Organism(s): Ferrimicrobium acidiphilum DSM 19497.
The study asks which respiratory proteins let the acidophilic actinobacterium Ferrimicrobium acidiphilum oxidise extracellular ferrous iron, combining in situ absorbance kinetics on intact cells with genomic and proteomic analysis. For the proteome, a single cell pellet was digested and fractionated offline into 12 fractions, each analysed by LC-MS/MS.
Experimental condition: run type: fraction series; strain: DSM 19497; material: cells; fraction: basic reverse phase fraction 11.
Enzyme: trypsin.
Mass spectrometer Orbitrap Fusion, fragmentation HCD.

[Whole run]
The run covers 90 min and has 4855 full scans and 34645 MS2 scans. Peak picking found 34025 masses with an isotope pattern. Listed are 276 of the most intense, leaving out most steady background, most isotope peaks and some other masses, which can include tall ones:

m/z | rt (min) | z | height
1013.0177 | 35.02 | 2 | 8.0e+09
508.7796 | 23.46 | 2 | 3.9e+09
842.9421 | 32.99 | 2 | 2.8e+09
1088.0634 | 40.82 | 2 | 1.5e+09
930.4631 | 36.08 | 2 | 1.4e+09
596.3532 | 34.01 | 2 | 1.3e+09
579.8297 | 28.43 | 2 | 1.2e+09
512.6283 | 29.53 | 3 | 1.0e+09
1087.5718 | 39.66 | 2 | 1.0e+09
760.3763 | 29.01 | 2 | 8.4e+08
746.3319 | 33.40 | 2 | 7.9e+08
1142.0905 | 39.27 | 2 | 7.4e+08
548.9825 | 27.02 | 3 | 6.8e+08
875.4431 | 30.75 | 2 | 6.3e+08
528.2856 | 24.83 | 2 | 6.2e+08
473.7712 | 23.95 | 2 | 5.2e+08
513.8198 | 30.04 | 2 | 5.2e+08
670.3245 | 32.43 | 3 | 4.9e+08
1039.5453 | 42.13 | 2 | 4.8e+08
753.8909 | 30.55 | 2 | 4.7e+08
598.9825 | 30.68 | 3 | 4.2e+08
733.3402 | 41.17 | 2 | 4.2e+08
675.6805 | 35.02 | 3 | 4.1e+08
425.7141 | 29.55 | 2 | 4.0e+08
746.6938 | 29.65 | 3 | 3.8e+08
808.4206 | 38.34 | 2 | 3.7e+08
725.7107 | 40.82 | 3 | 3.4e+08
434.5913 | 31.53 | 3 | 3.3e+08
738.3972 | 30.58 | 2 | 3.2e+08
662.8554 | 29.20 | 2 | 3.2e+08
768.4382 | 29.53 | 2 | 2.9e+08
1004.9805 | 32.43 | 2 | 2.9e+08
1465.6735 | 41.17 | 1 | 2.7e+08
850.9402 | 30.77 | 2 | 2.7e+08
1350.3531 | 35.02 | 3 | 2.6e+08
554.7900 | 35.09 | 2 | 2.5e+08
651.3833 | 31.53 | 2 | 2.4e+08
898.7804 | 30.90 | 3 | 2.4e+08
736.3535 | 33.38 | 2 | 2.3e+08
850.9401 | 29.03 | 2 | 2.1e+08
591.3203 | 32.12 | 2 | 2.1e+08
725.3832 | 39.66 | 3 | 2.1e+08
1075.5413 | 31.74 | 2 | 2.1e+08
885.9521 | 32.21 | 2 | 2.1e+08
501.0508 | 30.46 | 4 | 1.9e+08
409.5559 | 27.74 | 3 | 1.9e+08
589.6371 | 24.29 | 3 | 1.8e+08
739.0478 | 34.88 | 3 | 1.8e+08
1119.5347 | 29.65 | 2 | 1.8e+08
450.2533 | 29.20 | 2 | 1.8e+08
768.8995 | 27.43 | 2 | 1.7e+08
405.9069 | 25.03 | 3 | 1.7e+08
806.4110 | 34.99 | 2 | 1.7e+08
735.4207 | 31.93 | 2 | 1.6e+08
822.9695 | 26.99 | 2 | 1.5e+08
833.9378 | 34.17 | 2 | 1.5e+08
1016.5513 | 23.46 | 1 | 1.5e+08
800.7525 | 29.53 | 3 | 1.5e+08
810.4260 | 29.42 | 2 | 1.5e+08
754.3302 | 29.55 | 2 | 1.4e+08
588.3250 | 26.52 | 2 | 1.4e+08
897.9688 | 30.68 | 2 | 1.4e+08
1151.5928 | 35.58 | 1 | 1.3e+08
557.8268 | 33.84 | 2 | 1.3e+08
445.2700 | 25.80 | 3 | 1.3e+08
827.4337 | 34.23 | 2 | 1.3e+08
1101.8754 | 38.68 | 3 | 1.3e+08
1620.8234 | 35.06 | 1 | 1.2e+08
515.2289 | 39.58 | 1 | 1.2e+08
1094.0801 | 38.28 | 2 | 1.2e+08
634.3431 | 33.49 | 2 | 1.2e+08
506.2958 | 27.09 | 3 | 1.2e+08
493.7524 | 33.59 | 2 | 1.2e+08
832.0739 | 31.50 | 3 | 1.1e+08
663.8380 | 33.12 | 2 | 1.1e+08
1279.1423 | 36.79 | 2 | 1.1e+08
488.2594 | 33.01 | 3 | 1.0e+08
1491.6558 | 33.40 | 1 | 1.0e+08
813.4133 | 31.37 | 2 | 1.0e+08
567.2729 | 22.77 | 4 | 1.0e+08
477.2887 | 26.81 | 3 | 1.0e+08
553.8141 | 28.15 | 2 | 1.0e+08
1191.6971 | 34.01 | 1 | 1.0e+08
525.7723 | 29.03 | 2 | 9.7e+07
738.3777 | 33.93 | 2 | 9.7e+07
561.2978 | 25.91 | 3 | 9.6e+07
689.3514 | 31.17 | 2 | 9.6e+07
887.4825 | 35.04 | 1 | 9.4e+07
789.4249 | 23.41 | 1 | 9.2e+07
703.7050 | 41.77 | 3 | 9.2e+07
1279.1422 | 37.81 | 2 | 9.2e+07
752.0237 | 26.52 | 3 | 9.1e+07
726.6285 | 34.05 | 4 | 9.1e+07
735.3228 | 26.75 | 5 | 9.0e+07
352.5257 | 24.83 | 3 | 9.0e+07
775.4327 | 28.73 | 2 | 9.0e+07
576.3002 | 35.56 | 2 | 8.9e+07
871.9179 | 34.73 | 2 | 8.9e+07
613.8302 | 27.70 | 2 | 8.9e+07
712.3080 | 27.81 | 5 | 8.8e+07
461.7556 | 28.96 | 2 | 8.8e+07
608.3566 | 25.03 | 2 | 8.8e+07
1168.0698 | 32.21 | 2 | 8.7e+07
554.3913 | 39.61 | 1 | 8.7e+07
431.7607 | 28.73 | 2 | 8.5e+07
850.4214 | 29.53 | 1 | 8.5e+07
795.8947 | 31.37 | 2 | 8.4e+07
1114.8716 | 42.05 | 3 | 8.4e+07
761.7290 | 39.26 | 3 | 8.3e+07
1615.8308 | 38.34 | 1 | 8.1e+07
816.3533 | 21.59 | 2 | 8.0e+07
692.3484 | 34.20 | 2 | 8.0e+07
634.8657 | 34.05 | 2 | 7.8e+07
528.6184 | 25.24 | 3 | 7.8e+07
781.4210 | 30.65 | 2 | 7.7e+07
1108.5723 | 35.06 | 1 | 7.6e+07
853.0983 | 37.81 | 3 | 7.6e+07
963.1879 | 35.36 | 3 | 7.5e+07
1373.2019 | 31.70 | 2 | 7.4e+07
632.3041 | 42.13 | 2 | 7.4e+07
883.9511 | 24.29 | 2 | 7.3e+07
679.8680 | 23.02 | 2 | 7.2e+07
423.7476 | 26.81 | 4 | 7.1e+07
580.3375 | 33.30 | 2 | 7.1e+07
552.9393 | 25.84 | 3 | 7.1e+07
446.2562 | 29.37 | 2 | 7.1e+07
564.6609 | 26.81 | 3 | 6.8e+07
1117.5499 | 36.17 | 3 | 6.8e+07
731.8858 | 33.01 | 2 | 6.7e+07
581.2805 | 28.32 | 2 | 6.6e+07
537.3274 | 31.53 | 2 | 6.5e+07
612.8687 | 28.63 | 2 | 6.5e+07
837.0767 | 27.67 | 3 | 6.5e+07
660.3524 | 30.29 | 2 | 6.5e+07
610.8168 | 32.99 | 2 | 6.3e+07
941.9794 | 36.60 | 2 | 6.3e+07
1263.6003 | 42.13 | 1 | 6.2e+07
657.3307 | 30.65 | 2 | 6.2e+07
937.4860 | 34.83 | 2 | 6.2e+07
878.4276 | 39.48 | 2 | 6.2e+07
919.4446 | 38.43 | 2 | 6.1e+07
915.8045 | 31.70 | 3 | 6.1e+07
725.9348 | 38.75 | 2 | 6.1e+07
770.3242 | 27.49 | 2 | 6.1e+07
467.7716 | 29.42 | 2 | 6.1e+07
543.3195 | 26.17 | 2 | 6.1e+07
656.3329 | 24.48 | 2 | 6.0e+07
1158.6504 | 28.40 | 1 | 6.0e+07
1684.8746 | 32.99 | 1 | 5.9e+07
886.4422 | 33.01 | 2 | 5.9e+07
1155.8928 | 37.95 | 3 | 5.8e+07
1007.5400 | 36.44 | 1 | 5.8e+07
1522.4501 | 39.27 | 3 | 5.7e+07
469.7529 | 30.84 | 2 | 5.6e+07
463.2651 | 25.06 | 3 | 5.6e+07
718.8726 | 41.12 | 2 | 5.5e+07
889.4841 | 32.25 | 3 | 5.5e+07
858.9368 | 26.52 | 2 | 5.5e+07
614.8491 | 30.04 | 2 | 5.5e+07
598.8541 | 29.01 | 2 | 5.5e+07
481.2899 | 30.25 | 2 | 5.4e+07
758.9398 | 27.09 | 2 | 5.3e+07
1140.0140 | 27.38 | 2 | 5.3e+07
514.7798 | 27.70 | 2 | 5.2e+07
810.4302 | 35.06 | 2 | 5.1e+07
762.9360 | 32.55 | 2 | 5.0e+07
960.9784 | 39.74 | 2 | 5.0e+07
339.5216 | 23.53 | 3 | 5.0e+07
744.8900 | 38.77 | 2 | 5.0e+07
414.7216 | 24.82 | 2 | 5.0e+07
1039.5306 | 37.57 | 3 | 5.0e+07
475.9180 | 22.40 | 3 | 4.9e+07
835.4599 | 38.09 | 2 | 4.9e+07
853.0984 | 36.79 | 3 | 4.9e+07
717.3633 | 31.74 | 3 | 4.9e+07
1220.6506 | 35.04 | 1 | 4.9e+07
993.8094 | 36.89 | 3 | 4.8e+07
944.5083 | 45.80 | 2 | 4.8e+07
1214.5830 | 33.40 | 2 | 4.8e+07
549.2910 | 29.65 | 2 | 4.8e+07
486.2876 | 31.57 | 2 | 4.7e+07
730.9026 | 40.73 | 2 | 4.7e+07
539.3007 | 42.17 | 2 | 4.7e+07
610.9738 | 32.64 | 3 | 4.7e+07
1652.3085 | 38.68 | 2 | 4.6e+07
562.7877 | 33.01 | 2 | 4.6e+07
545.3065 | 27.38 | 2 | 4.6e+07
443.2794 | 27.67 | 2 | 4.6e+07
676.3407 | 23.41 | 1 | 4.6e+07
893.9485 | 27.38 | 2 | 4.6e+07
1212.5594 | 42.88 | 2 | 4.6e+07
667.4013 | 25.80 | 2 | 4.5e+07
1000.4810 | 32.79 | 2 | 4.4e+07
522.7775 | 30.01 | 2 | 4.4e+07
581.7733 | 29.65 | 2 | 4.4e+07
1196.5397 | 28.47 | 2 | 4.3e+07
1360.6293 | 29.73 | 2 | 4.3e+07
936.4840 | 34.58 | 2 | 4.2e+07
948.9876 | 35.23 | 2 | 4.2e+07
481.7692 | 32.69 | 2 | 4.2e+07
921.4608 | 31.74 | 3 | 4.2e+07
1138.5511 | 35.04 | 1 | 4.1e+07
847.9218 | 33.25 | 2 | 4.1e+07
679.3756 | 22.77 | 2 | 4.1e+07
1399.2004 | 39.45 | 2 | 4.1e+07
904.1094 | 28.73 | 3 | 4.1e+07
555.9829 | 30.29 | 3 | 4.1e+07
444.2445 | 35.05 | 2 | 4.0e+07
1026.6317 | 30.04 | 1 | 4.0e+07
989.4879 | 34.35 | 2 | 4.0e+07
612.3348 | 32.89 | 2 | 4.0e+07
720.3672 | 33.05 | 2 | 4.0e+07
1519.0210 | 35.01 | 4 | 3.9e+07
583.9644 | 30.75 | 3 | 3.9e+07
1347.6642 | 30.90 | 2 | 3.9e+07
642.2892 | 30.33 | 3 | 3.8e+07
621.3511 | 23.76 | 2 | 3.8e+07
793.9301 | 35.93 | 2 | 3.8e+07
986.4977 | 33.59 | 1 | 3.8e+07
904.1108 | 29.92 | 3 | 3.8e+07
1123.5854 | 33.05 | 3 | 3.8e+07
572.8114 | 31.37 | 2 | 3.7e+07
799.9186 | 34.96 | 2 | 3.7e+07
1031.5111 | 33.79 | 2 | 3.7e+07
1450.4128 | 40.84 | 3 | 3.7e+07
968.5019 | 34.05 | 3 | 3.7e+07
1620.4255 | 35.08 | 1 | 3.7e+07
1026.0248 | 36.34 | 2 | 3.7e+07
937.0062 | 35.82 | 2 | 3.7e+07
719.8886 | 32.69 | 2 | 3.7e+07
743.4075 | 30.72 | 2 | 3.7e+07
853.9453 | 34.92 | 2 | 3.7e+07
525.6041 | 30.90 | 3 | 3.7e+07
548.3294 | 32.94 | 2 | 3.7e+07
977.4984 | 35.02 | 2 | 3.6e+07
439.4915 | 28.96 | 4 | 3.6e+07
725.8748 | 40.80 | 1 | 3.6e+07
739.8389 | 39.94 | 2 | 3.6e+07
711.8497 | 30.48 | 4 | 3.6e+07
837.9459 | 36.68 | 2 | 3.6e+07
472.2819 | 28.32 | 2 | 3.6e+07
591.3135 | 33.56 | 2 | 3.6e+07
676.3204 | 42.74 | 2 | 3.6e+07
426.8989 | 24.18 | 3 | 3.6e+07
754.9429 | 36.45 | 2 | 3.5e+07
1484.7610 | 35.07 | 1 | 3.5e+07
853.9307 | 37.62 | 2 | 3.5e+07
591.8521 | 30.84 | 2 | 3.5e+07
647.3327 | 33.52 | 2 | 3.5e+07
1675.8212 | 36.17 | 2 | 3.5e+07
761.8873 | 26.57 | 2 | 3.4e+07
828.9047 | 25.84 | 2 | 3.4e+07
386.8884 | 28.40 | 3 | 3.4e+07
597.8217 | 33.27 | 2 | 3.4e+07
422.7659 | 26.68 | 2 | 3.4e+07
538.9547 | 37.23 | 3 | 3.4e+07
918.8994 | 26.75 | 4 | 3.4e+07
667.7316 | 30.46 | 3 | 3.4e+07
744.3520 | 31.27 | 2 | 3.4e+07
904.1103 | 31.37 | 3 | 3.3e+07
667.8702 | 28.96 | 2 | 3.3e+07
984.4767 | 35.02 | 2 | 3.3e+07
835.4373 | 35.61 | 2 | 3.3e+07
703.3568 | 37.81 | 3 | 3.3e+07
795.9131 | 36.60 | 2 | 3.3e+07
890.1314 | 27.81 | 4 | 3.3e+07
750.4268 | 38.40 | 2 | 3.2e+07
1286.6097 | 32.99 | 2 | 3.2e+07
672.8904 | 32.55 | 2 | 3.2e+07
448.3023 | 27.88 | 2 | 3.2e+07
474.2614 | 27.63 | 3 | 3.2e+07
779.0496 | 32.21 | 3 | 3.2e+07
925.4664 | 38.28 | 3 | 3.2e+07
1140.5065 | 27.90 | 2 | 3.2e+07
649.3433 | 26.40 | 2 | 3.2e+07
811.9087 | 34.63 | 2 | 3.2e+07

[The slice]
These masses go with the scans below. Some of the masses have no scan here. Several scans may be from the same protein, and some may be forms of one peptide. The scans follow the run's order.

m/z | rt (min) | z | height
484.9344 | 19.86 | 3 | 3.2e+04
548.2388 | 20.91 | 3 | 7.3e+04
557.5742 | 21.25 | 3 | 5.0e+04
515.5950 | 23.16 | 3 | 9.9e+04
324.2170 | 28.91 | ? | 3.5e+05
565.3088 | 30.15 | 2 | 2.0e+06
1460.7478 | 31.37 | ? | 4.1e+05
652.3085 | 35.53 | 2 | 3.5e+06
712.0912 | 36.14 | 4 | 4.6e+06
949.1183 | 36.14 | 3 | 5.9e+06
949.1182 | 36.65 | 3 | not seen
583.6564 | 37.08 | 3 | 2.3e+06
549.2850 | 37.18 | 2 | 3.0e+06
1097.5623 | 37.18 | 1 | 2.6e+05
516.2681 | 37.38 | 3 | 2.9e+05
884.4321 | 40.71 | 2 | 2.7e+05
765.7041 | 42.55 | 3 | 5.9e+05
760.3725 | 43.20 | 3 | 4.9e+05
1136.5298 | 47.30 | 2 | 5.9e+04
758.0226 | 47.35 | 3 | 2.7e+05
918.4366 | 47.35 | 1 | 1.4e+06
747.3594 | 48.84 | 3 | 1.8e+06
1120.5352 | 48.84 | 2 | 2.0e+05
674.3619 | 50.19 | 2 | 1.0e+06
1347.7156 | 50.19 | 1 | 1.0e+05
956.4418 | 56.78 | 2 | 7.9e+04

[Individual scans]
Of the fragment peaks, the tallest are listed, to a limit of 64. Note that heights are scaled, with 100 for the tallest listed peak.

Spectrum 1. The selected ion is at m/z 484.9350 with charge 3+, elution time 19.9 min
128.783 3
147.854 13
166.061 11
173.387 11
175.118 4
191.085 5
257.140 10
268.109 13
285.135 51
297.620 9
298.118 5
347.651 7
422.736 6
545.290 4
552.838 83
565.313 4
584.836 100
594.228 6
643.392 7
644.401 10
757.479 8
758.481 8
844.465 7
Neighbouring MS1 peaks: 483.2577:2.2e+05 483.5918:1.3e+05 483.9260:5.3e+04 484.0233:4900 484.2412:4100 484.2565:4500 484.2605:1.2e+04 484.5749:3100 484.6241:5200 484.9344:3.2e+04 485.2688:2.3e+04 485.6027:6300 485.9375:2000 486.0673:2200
Proposed peptide: FHPAM[Oxidation]AAVAPIRR
Reliability: toss-up, 60%
Next best: none
Peak annotations: 175.118 is y1, 584.836 is y11^2+, 285.135 is b2, 552.838 is y11-CH4SO^2+, 257.140 is a2

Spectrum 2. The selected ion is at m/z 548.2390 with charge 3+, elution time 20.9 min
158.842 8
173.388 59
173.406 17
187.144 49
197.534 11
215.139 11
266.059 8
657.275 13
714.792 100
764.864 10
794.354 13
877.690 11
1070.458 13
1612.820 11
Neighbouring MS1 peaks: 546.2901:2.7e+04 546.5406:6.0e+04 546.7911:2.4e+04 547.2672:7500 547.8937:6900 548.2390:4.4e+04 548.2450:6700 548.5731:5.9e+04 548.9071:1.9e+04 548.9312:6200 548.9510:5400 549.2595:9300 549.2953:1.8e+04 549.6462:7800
Proposed peptide: TIDNEFESDEC[Carbamidomethyl]RK
Reliability: very likely, 90%
Next best: none
Peak annotations: 794.354 is y6, 1070.458 is y8, 657.275 is y10^2+, 714.792 is y11^2+, 215.139 is b2, 187.144 is a2

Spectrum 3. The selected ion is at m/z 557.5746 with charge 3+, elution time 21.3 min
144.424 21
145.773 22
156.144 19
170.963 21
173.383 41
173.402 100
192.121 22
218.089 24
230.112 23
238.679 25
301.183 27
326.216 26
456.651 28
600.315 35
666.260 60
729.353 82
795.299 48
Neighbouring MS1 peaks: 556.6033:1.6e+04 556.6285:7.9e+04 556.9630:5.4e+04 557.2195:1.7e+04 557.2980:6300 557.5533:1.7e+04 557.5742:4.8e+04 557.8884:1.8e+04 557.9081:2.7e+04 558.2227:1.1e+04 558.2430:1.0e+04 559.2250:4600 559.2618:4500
Proposed peptide: RTIDNEFESDEC[Carbamidomethyl]R
Reliability: very likely, 90%
Next best: none
Peak annotations: 666.260 is y5, 795.299 is y6, 600.315 is b5, 729.353 is b6

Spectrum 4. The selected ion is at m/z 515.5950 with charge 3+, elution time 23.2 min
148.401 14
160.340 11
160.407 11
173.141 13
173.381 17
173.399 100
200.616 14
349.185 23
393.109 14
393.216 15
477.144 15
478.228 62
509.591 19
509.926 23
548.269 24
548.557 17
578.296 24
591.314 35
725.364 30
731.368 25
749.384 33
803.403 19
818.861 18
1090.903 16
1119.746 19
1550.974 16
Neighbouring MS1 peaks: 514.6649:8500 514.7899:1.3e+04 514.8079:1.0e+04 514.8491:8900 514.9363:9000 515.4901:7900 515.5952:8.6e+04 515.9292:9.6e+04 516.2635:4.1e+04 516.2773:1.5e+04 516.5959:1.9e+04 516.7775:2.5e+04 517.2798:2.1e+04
Proposed peptide: KYTGGAFAGTIESSR
Reliability: near certain, 99%
Next best: none
Peak annotations: 349.185 is y3, 478.228 is y4, 591.314 is y5, 749.384 is y7, 393.216 is b3, 578.296 is b6, 725.364 is b7, 731.368 is y7-H2O, 509.591 is precursor-H2O^3+, 509.926 is precursor-NH3^3+

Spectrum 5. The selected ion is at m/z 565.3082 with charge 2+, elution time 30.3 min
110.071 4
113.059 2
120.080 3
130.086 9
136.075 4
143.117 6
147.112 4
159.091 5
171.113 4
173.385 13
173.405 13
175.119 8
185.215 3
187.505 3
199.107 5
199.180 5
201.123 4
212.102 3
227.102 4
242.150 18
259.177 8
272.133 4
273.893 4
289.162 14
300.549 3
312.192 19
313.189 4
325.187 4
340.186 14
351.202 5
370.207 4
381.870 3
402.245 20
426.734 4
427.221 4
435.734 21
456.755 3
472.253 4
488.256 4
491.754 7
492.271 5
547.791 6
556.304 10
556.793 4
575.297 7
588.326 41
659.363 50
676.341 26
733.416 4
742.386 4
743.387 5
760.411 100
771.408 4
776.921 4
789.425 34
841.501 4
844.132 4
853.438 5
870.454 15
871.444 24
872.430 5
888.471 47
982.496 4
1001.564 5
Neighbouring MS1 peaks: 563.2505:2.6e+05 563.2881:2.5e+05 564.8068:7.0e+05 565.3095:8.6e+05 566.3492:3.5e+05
Proposed peptide: AGLQTAWLNR
Reliability: near certain, 99%
Next best: none
Peak annotations: 175.119 is y1, 289.162 is y2, 402.245 is y3, 588.326 is y4, 659.363 is y5, 760.411 is y6, 888.471 is y7, 242.150 is b3, 370.207 is b4, 272.133 is y2-NH3, 743.387 is y6-NH3, 870.454 is y7-H2O, 871.444 is y7-NH3, 435.734 is y7-H2O^2+, 492.271 is y8-H2O^2+, 556.304 is precursor-H2O^2+, 556.793 is precursor-NH3^2+, 143.117 is int. GL-CO, 171.113 is int. GL, 472.253 is int. TAWL, 159.091 is imm. W

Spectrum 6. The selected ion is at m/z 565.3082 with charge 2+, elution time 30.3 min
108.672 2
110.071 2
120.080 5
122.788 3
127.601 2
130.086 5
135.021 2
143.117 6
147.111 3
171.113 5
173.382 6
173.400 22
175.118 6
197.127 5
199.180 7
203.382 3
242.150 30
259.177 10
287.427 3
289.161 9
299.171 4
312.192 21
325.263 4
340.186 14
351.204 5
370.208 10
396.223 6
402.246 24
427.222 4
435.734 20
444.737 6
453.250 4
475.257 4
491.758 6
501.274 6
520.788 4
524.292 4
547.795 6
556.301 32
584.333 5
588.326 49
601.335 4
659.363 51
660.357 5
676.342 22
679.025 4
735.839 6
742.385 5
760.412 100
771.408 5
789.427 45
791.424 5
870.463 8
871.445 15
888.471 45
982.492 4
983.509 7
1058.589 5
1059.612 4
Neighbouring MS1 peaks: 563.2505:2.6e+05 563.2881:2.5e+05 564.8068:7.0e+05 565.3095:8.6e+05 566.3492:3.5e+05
Same precursor as scan 5 and at about the same time. The peaks in common include that scan's b4, y1, y2, y3, y4, y5, y6 and y7.
Proposed peptide: AGLQTAWLNR
Reliability: near certain, 99%
Next best: none
Peak annotations: 175.118 is y1, 289.161 is y2, 402.246 is y3, 588.326 is y4, 659.363 is y5, 760.412 is y6, 888.471 is y7, 444.737 is y7^2+, 501.274 is y8^2+, 1058.589 is y9, 242.150 is b3, 370.208 is b4, 870.463 is y7-H2O, 871.445 is y7-NH3, 435.734 is y7-H2O^2+, 520.788 is y9-H2O^2+, 453.250 is b5-H2O, 556.301 is precursor-H2O^2+, 143.117 is int. GL-CO, 171.113 is int. GL, 299.171 is int. GLQ

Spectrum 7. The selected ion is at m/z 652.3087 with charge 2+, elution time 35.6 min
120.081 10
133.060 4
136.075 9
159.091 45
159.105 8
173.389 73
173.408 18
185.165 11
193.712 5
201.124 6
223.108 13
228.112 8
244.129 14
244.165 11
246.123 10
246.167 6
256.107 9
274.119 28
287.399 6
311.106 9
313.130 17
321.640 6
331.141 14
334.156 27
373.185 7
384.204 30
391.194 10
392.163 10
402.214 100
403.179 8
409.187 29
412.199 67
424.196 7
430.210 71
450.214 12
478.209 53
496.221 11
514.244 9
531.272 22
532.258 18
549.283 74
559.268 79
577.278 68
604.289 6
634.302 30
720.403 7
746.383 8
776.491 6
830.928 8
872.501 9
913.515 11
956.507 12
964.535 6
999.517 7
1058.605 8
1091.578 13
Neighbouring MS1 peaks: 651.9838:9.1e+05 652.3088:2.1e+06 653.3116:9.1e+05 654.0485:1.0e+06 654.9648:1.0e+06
Proposed peptide: none found

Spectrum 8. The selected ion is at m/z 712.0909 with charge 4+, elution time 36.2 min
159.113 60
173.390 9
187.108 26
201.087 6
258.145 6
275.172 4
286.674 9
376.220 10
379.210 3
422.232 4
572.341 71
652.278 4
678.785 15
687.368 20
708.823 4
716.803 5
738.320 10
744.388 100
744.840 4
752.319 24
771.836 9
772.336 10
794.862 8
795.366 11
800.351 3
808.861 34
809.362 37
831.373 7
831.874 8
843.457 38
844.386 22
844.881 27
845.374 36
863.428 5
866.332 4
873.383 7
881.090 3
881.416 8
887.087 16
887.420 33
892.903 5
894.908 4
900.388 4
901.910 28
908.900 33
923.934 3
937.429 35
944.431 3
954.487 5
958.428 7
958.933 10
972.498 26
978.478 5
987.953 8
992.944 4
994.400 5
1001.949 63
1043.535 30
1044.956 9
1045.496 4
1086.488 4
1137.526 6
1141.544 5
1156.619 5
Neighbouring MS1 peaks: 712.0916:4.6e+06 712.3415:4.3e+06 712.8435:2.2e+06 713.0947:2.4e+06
Proposed peptide: SVAEGETGHAFGHFDFLAEVGDPVTGAK
Reliability: very likely, 90%
Next best: none
Peak annotations: 275.172 is y3, 376.220 is y4, 572.341 is y6, 286.674 is y6^2+, 687.368 is y7, 744.388 is y8, 843.457 is y9, 422.232 is y9^2+, 972.498 is y10, 1043.535 is y11, 1156.619 is y12, 887.087 is y26^3+, 187.108 is b2, 258.145 is b3, 1086.488 is b11, 771.836 is b15^2+, 845.374 is b16^2+, 901.910 is b17^2+, 937.429 is b18^2+, 1001.949 is b19^2+, 954.487 is y10-H2O, 892.903 is b17-H2O^2+, 992.944 is b19-H2O^2+, 159.113 is a2, 201.087 is int. AE, 772.336 is b15^2+ M+1, 887.420 is y26^3+ M+1

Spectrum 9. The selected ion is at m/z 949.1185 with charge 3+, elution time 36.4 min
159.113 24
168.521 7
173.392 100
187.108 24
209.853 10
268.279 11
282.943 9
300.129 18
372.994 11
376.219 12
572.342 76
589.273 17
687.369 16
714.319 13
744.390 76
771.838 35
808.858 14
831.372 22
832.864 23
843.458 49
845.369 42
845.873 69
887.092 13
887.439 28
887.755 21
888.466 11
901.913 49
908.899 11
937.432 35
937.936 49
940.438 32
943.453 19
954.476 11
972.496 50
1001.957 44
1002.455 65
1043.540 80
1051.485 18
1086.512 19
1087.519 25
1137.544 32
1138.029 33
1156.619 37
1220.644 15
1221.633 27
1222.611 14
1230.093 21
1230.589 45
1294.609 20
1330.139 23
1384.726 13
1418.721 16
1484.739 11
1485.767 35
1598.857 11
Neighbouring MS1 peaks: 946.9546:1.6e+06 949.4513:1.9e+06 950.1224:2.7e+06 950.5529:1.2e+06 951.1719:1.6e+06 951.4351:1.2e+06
Same neutral mass as scan 8, at another charge and at about the same time. Shared peaks include scan 8's y6, y7, y8, y9, y10, y11, y12 and y26^3+.
Proposed peptide: SVAEGETGHAFGHFDFLAEVGDPVTGAK
Reliability: near certain, 99%
Next best: none
Peak annotations: 376.219 is y4, 572.342 is y6, 687.369 is y7, 744.390 is y8, 843.458 is y9, 972.496 is y10, 1043.540 is y11, 1156.619 is y12, 1418.721 is y14, 1230.093 is y24^2+, 1294.609 is y25^2+, 1330.139 is y26^2+, 887.092 is y26^3+, 187.108 is b2, 714.319 is b14^2+, 771.838 is b15^2+, 845.369 is b16^2+, 901.913 is b17^2+, 937.432 is b18^2+, 1001.957 is b19^2+, 1051.485 is b20^2+, 159.113 is a2, 943.453 is precursor-NH3^3+, 845.873 is b16^2+ M+1, 937.936 is b18^2+ M+1, 1002.455 is b19^2+ M+1, 1230.589 is y24^2+ M+1

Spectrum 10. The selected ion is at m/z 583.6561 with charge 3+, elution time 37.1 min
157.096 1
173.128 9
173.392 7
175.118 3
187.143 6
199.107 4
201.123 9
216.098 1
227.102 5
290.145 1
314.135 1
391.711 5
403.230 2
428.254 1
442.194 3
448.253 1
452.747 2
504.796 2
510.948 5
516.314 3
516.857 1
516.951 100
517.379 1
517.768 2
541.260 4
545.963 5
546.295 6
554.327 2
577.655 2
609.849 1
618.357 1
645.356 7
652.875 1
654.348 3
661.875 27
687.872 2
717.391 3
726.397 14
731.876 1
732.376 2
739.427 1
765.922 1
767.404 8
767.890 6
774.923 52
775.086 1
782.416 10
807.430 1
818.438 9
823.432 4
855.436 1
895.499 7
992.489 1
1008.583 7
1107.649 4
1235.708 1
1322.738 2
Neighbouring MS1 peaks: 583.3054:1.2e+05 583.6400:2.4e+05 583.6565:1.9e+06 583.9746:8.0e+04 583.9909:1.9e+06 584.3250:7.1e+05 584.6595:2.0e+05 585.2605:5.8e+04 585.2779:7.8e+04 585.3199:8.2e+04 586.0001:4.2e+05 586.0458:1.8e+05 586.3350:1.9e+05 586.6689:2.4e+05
Proposed peptide: LSPESQVLLHELIDR
Reliability: near certain, 99%
Next best: none
Peak annotations: 175.118 is y1, 290.145 is y2, 403.230 is y3, 516.314 is y4, 645.356 is y5, 782.416 is y6, 391.711 is y6^2+, 895.499 is y7, 448.253 is y7^2+, 1008.583 is y8, 504.796 is y8^2+, 1107.649 is y9, 554.327 is y9^2+, 1235.708 is y10, 618.357 is y10^2+, 1322.738 is y11, 661.875 is y11^2+, 726.397 is y12^2+, 774.923 is y13^2+, 516.951 is y13^3+, 818.438 is y14^2+, 545.963 is y14^3+, 201.123 is b2, 609.849 is y10-NH3^2+, 652.875 is y11-H2O^2+, 717.391 is y12-H2O^2+, 765.922 is y13-H2O^2+, 173.128 is a2, 577.655 is precursor-H2O^3+, 199.107 is int. PE-CO, 216.098 is int. SQ, 227.102 is int. PE, 314.135 is int. SPE, 428.254 is int. SQVL, 442.194 is int. PESQ, 541.260 is int. PESQV, 654.348 is int. PESQVL, 546.295 is y14^3+ M+1

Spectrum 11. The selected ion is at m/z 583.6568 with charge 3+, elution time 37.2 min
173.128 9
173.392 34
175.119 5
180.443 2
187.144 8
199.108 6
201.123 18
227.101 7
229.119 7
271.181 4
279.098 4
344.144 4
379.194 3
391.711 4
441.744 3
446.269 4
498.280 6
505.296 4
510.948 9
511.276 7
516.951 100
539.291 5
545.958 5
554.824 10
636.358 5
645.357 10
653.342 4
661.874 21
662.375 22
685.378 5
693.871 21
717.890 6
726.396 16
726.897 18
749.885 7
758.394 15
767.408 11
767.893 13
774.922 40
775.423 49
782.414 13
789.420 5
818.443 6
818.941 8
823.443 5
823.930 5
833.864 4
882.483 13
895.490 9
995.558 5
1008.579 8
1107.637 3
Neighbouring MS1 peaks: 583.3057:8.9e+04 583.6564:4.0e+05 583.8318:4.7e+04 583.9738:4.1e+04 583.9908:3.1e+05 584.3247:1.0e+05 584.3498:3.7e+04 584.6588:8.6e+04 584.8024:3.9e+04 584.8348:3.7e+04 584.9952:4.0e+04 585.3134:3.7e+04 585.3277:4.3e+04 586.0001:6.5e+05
The same precursor as scan 10 and at about the same time. The peaks in common include scan 10's y7, y8, y11^2+, y12^2+, y13^2+, y13^3+, y14^2+ and y14^3+.
Proposed peptide: LSPESQVLLHELIDR
Reliability: near certain, 99%
Next best: none
Peak annotations: 175.119 is y1, 645.357 is y5, 782.414 is y6, 391.711 is y6^2+, 895.490 is y7, 1008.579 is y8, 661.874 is y11^2+, 726.396 is y12^2+, 774.922 is y13^2+, 516.951 is y13^3+, 818.443 is y14^2+, 545.958 is y14^3+, 201.123 is b2, 717.890 is y12-NH3^2+, 173.128 is a2, 662.375 is y11^2+ M+1, 726.897 is y12^2+ M+1, 775.423 is y13^2+ M+1, 818.941 is y14^2+ M+1

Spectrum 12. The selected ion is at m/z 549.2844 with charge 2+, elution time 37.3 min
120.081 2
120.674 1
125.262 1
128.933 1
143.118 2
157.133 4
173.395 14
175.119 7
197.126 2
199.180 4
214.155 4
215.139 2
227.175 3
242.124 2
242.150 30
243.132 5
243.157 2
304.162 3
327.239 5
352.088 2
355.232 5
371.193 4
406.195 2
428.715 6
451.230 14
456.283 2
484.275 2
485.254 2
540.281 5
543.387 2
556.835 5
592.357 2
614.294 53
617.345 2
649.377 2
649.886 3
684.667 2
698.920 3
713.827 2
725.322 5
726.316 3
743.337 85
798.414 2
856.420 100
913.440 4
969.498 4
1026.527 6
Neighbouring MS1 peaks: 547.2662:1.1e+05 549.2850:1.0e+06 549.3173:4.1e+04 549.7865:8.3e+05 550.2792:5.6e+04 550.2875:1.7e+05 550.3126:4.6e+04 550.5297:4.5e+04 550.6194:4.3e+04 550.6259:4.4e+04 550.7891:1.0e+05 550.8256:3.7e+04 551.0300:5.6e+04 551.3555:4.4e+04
Proposed peptide: AGILEYFER
Reliability: near certain, 99%
Next best: none
Peak annotations: 175.119 is y1, 304.162 is y2, 451.230 is y3, 614.294 is y4, 743.337 is y5, 856.420 is y6, 428.715 is y6^2+, 969.498 is y7, 485.254 is y7^2+, 1026.527 is y8, 242.150 is b3, 355.232 is b4, 484.275 is b5, 725.322 is y5-H2O, 726.316 is y5-NH3, 214.155 is a3, 327.239 is a4, 456.283 is a5, 540.281 is precursor-H2O^2+, 199.180 is int. IL-CO, 215.139 is int. LE-CO, 227.175 is int. IL, 243.132 is int. LE, 406.195 is int. LEY, 120.081 is imm. F

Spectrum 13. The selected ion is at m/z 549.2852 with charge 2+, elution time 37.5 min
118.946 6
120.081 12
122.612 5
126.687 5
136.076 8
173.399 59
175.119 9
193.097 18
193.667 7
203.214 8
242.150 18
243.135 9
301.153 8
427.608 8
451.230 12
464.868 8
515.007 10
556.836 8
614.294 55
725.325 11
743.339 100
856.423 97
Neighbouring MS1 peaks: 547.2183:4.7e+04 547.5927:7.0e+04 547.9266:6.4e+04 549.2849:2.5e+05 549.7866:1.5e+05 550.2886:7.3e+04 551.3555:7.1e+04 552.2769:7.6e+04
Same precursor as scan 12 and at about the same time. Shared peaks include that scan's b3, y1, y3, y4, y5 and y6.
Proposed peptide: AGILEYFER
Reliability: near certain, 99%
Next best: none
Peak annotations: 175.119 is y1, 451.230 is y3, 614.294 is y4, 743.339 is y5, 856.423 is y6, 242.150 is b3, 725.325 is y5-H2O, 243.135 is int. LE, 120.081 is imm. F, 136.076 is imm. Y

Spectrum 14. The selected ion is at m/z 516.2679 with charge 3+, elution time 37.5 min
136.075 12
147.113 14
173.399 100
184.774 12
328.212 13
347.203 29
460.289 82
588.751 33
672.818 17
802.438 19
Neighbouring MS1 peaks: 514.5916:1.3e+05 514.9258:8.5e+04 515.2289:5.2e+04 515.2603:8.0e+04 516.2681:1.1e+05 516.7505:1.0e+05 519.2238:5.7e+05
Proposed peptide: ATDALAMADNIITAR
Reliability: toss-up, 60%
Next best: none
Peak annotations: 347.203 is y3, 460.289 is y4, 802.438 is y7

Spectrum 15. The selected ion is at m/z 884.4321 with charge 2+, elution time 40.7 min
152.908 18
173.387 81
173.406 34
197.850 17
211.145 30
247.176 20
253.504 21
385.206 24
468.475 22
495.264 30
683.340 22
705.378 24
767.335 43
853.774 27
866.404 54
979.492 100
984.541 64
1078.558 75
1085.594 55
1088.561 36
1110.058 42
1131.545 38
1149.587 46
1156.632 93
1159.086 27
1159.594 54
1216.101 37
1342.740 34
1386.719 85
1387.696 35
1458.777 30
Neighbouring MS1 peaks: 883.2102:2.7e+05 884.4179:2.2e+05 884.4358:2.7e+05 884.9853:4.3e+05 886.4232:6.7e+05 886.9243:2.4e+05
Proposed peptide: IGGDEFAVLVTGMDSTR
Reliability: very likely, 90%
Next best: none
Peak annotations: 767.335 is y7, 866.404 is y8, 979.492 is y9, 1078.558 is y10, 1149.587 is y11, 1159.594 is b12

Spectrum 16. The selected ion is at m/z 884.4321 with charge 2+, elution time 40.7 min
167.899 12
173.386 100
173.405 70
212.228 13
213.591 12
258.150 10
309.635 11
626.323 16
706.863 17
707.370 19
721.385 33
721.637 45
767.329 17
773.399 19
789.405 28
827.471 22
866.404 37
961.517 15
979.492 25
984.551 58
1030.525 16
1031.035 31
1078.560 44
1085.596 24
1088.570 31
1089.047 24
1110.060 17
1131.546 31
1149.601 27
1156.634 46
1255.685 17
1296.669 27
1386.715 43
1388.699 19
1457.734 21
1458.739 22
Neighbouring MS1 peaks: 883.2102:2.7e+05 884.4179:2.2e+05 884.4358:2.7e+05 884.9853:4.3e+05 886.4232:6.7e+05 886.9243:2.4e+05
The same precursor as scan 15 and at about the same time. Recurring here: scan 15's y7, y8, y9, y10 and y11.
Proposed peptide: IGGDEFAVLVTGMDSTR
Reliability: very likely, 90%
Next best: none
Peak annotations: 767.329 is y7, 866.404 is y8, 979.492 is y9, 1078.560 is y10, 1149.601 is y11, 1296.669 is y12

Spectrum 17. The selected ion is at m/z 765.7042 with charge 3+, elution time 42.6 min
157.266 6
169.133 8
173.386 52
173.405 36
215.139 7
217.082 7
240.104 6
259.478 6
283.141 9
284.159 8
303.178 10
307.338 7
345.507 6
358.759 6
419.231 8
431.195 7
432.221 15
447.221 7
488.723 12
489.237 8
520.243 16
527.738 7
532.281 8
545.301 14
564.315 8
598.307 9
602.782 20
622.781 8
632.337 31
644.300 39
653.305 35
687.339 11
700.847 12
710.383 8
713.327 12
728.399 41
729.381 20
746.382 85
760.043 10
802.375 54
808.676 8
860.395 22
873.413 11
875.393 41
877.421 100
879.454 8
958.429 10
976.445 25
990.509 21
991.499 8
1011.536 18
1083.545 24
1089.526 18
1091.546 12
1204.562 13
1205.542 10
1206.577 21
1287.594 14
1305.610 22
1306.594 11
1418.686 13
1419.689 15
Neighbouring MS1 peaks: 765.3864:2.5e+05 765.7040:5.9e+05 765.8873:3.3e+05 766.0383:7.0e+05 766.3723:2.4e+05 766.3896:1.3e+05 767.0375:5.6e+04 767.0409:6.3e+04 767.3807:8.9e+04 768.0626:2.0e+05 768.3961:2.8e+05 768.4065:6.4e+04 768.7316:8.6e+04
Proposed peptide: M[Oxidation]DDDRLITIDTLMNSIEQR
Reliability: near certain, 99%
Next best: none
Peak annotations: 303.178 is y2, 432.221 is y3, 545.301 is y4, 632.337 is y5, 746.382 is y6, 877.421 is y7, 990.509 is y8, 1091.546 is y9, 1206.577 is y10, 875.393 is b7, 976.445 is b8, 488.723 is b8^2+, 1089.526 is b9, 1204.562 is b10, 602.782 is b10^2+, 1305.610 is b11, 653.305 is b11^2+, 1418.686 is b12, 860.395 is y7-NH3, 958.429 is b8-H2O, 1287.594 is b11-H2O, 644.300 is b11-H2O^2+, 700.847 is b12-H2O^2+, 215.139 is int. IT, 217.082 is int. DT, 1419.689 is b12 M+1

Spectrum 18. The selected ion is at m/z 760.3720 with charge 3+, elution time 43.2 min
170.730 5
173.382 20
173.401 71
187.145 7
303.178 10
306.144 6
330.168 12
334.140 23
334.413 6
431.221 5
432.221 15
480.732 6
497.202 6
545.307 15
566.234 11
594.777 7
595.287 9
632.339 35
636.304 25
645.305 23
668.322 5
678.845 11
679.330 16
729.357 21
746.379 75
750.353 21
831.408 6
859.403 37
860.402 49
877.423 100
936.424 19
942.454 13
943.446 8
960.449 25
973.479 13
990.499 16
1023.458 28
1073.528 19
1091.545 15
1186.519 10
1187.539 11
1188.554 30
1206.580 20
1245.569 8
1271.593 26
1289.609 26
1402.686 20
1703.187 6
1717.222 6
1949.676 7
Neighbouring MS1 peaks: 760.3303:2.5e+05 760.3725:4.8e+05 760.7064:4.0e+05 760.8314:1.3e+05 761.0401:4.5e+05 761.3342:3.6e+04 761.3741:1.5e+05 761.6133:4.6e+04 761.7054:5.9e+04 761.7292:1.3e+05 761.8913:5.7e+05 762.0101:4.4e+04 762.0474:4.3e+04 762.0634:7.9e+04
Compared with scan 17, this peptide measures about 16.00 Da lighter. Recurring here: that scan's y3, y4, y5, y6, y7, y8, y9 and y10. Moved by the same mass, divided by the ion's charge: scan 17's b7 to 859.403, b8 to 960.449, b8^2+ to 480.732, b9 to 1073.528, b10 to 1188.554.
Proposed peptide: MDDDRLITIDTLMNSIEQR
Reliability: near certain, 99%
Next best: none
Peak annotations: 303.178 is y2, 432.221 is y3, 545.307 is y4, 632.339 is y5, 746.379 is y6, 877.423 is y7, 990.499 is y8, 1091.545 is y9, 1206.580 is y10, 859.403 is b7, 960.449 is b8, 480.732 is b8^2+, 1073.528 is b9, 1188.554 is b10, 594.777 is b10^2+, 1289.609 is b11, 645.305 is b11^2+, 1402.686 is b12, 729.357 is y6-NH3, 860.402 is y7-NH3, 973.479 is y8-NH3, 595.287 is y10-NH3^2+, 1271.593 is b11-H2O, 636.304 is b11-H2O^2+, 831.408 is a7, 330.168 is int. TID

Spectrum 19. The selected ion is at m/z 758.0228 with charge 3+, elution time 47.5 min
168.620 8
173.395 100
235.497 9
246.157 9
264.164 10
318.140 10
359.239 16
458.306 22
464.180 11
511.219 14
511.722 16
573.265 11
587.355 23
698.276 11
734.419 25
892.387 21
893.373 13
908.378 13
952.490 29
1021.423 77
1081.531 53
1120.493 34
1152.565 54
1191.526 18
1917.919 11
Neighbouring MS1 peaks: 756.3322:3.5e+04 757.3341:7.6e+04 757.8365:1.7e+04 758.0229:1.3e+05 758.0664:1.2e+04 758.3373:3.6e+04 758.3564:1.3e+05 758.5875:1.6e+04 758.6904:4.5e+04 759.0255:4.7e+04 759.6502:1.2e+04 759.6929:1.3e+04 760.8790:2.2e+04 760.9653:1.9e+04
Proposed peptide: TARDEGFDEVAEW[Dioxidation]FEVLAR
Reliability: very likely, 90%
Next best: none
Peak annotations: 246.157 is y2, 359.239 is y3, 458.306 is y4, 587.355 is y5, 734.419 is y6, 952.490 is y7, 1081.531 is y8, 1152.565 is y9, 573.265 is b5, 892.387 is b8, 1021.423 is b9, 511.219 is b9^2+, 1120.493 is b10, 1191.526 is b11, 511.722 is b9^2+ M+1

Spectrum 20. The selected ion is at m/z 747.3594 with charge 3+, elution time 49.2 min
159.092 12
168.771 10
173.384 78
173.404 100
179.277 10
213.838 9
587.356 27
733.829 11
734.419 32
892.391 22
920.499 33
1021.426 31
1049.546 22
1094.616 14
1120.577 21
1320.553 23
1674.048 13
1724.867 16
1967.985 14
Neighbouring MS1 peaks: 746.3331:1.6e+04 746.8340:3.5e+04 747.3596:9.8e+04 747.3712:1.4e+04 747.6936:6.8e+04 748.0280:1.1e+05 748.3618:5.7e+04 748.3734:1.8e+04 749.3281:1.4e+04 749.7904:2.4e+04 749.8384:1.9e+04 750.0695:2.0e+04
Against scan 19, this peptide measures about 31.99 Da lighter. Recurring here: that scan's b8, b9, y5 and y6. Shifted by that mass: scan 19's y7 to 920.499, y8 to 1049.546, y9 to 1120.577.
Proposed peptide: TARDEGFDEVAEWFEVLAR
Reliability: very likely, 90%
Next best: none
Peak annotations: 587.356 is y5, 734.419 is y6, 920.499 is y7, 1049.546 is y8, 1120.577 is y9, 892.391 is b8, 1021.426 is b9, 1320.553 is b12, 159.092 is imm. W

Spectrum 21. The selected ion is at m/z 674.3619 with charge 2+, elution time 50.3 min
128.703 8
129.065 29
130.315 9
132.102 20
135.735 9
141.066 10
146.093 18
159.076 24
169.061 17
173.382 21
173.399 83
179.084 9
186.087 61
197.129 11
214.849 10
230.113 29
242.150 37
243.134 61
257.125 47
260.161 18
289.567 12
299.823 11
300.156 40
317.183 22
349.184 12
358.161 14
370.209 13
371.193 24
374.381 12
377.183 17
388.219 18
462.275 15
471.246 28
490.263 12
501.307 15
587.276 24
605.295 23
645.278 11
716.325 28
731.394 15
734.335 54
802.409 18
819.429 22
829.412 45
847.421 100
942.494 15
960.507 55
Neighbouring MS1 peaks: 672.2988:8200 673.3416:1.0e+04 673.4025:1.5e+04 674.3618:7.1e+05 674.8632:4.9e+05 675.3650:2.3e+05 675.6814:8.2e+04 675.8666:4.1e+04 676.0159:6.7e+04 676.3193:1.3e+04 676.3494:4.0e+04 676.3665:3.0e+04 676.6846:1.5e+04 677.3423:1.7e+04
Proposed peptide: TGAFLDELIAGQL
Reliability: near certain, 99%
Next best: none
Peak annotations: 132.102 is y1, 260.161 is y2, 317.183 is y3, 388.219 is y4, 501.307 is y5, 159.076 is b2, 230.113 is b3, 377.183 is b4, 490.263 is b5, 605.295 is b6, 734.335 is b7, 847.421 is b8, 960.507 is b9, 242.150 is y2-H2O, 243.134 is y2-NH3, 300.156 is y3-NH3, 370.209 is y4-H2O, 371.193 is y4-NH3, 141.066 is b2-H2O, 587.276 is b6-H2O, 716.325 is b7-H2O, 829.412 is b8-H2O, 942.494 is b9-H2O, 462.275 is a5, 819.429 is a8, 129.065 is int. GA, 186.087 is int. GQ, 257.125 is int. AGQ, 358.161 is int. LDE, 471.246 is int. LDEL

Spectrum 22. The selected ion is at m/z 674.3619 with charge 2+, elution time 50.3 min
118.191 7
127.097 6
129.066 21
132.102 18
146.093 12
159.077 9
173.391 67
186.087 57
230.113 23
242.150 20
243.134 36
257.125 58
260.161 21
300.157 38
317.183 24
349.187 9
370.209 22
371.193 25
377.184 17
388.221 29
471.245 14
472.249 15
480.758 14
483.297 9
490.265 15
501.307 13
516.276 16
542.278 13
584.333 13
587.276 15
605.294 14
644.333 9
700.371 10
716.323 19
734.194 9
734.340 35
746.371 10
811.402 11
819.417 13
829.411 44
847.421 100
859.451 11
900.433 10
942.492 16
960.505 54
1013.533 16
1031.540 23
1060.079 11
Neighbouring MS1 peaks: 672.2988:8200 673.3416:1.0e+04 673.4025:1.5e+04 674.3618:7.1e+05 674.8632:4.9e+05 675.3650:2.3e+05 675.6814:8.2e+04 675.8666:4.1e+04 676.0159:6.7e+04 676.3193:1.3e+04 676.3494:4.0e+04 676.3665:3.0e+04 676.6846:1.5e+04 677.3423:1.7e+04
The same precursor as scan 21 and at about the same time. The peaks in common include that scan's b7, b8, b9, y1, y2, y3, y4 and y5.
Proposed peptide: TGAFLDELIAGQL
Reliability: near certain, 99%
Next best: none
Peak annotations: 132.102 is y1, 260.161 is y2, 317.183 is y3, 388.221 is y4, 501.307 is y5, 159.077 is b2, 230.113 is b3, 377.184 is b4, 490.265 is b5, 605.294 is b6, 734.340 is b7, 847.421 is b8, 960.505 is b9, 1031.540 is b10, 242.150 is y2-H2O, 243.134 is y2-NH3, 300.157 is y3-NH3, 370.209 is y4-H2O, 371.193 is y4-NH3, 472.249 is b5-H2O, 587.276 is b6-H2O, 716.323 is b7-H2O, 829.411 is b8-H2O, 942.492 is b9-H2O, 1013.533 is b10-H2O, 349.187 is a4, 129.066 is int. GA, 186.087 is int. GQ, 257.125 is int. AGQ, 471.245 is int. LDEL

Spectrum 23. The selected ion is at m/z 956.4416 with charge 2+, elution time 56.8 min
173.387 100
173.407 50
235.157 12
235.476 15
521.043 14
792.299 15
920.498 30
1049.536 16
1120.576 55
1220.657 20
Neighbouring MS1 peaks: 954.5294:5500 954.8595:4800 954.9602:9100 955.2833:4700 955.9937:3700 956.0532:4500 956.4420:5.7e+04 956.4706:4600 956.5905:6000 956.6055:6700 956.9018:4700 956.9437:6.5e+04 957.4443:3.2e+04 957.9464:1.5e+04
Against scan 20, the neutral mass is about 328.19 Da lighter. Recurring here: that scan's y7, y8 and y9.
Proposed peptide: DEGFDEVAEWFEVLAR
Reliability: toss-up, 60%
Next best: none
Peak annotations: 920.498 is y7, 1049.536 is y8, 1120.576 is y9, 792.299 is b7

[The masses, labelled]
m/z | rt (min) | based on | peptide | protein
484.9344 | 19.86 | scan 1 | FHPAM[Oxidation]AAVAPIRR (uncertain) | trpD, if the peptide is right
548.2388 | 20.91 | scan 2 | TIDNEFESDEC[Carbamidomethyl]RK | rshA
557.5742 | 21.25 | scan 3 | RTIDNEFESDEC[Carbamidomethyl]R | rshA
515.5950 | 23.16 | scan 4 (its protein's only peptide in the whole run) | KYTGGAFAGTIESSR | Pyridoxamine 5'-phosphate oxidase (A0A0D8FYC2) (rests on one peptide)
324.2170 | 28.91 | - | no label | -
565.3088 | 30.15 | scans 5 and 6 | AGLQTAWLNR | dehH2
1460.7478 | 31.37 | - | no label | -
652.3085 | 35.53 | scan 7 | no label | -
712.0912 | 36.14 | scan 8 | SVAEGETGHAFGHFDFLAEVGDPVTGAK | rbr1
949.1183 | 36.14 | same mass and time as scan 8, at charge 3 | SVAEGETGHAFGHFDFLAEVGDPVTGAK | rbr1
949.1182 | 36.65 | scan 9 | SVAEGETGHAFGHFDFLAEVGDPVTGAK | rbr1
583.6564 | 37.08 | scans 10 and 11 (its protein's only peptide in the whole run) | LSPESQVLLHELIDR | otsB (rests on one peptide)
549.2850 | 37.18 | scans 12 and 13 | AGILEYFER | dehH2
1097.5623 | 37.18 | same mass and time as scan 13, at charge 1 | AGILEYFER | dehH2
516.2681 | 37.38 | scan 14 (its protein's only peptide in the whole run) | ATDALAMADNIITAR (uncertain) | glnA2, if the peptide is right (rests on one peptide)
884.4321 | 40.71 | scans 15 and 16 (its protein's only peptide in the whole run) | IGGDEFAVLVTGMDSTR | gmr4 (rests on one peptide)
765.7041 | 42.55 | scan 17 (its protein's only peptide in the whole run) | M[Oxidation]DDDRLITIDTLMNSIEQR | Mycothiol-dependent maleylpyruvate isomerase metal-binding domain-containing protein (A0A0D8FRP5) (rests on one peptide)
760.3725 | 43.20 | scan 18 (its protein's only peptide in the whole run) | MDDDRLITIDTLMNSIEQR | Mycothiol-dependent maleylpyruvate isomerase metal-binding domain-containing protein (A0A0D8FRP5) (rests on one peptide)
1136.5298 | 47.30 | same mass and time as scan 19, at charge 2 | TARDEGFDEVAEW[Dioxidation]FEVLAR | rbr1
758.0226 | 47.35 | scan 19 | TARDEGFDEVAEW[Dioxidation]FEVLAR | rbr1
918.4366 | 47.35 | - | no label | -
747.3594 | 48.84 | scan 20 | TARDEGFDEVAEWFEVLAR | rbr1
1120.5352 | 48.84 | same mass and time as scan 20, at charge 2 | TARDEGFDEVAEWFEVLAR | rbr1
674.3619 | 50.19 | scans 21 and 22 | TGAFLDELIAGQL | trpD
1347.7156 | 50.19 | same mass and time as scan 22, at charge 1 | TGAFLDELIAGQL | trpD
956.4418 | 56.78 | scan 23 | DEGFDEVAEWFEVLAR (uncertain) | rbr1, if the peptide is right

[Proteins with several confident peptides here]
- Scans 2 and 3: 2 peptides of Anti-sigma factor RshA (rshA, A0A0D8FVJ3). These scans cover residues 5-18 of its 96 residues.
- Scans 5, 6, 12 and 13: 2 peptides of Haloacetate dehalogenase H-2 (dehH2, A0A0D8FWP7). These scans cover residues 130-138 and 185-194 of its 221 residues.
- Scans 8, 9, 19 and 20: 2 peptides of Rubrerythrin-1 (rbr1, A0A0D8FWX3). These scans cover residues 48-75 and 104-122 of its 139 residues. Scan 23 may belong here too.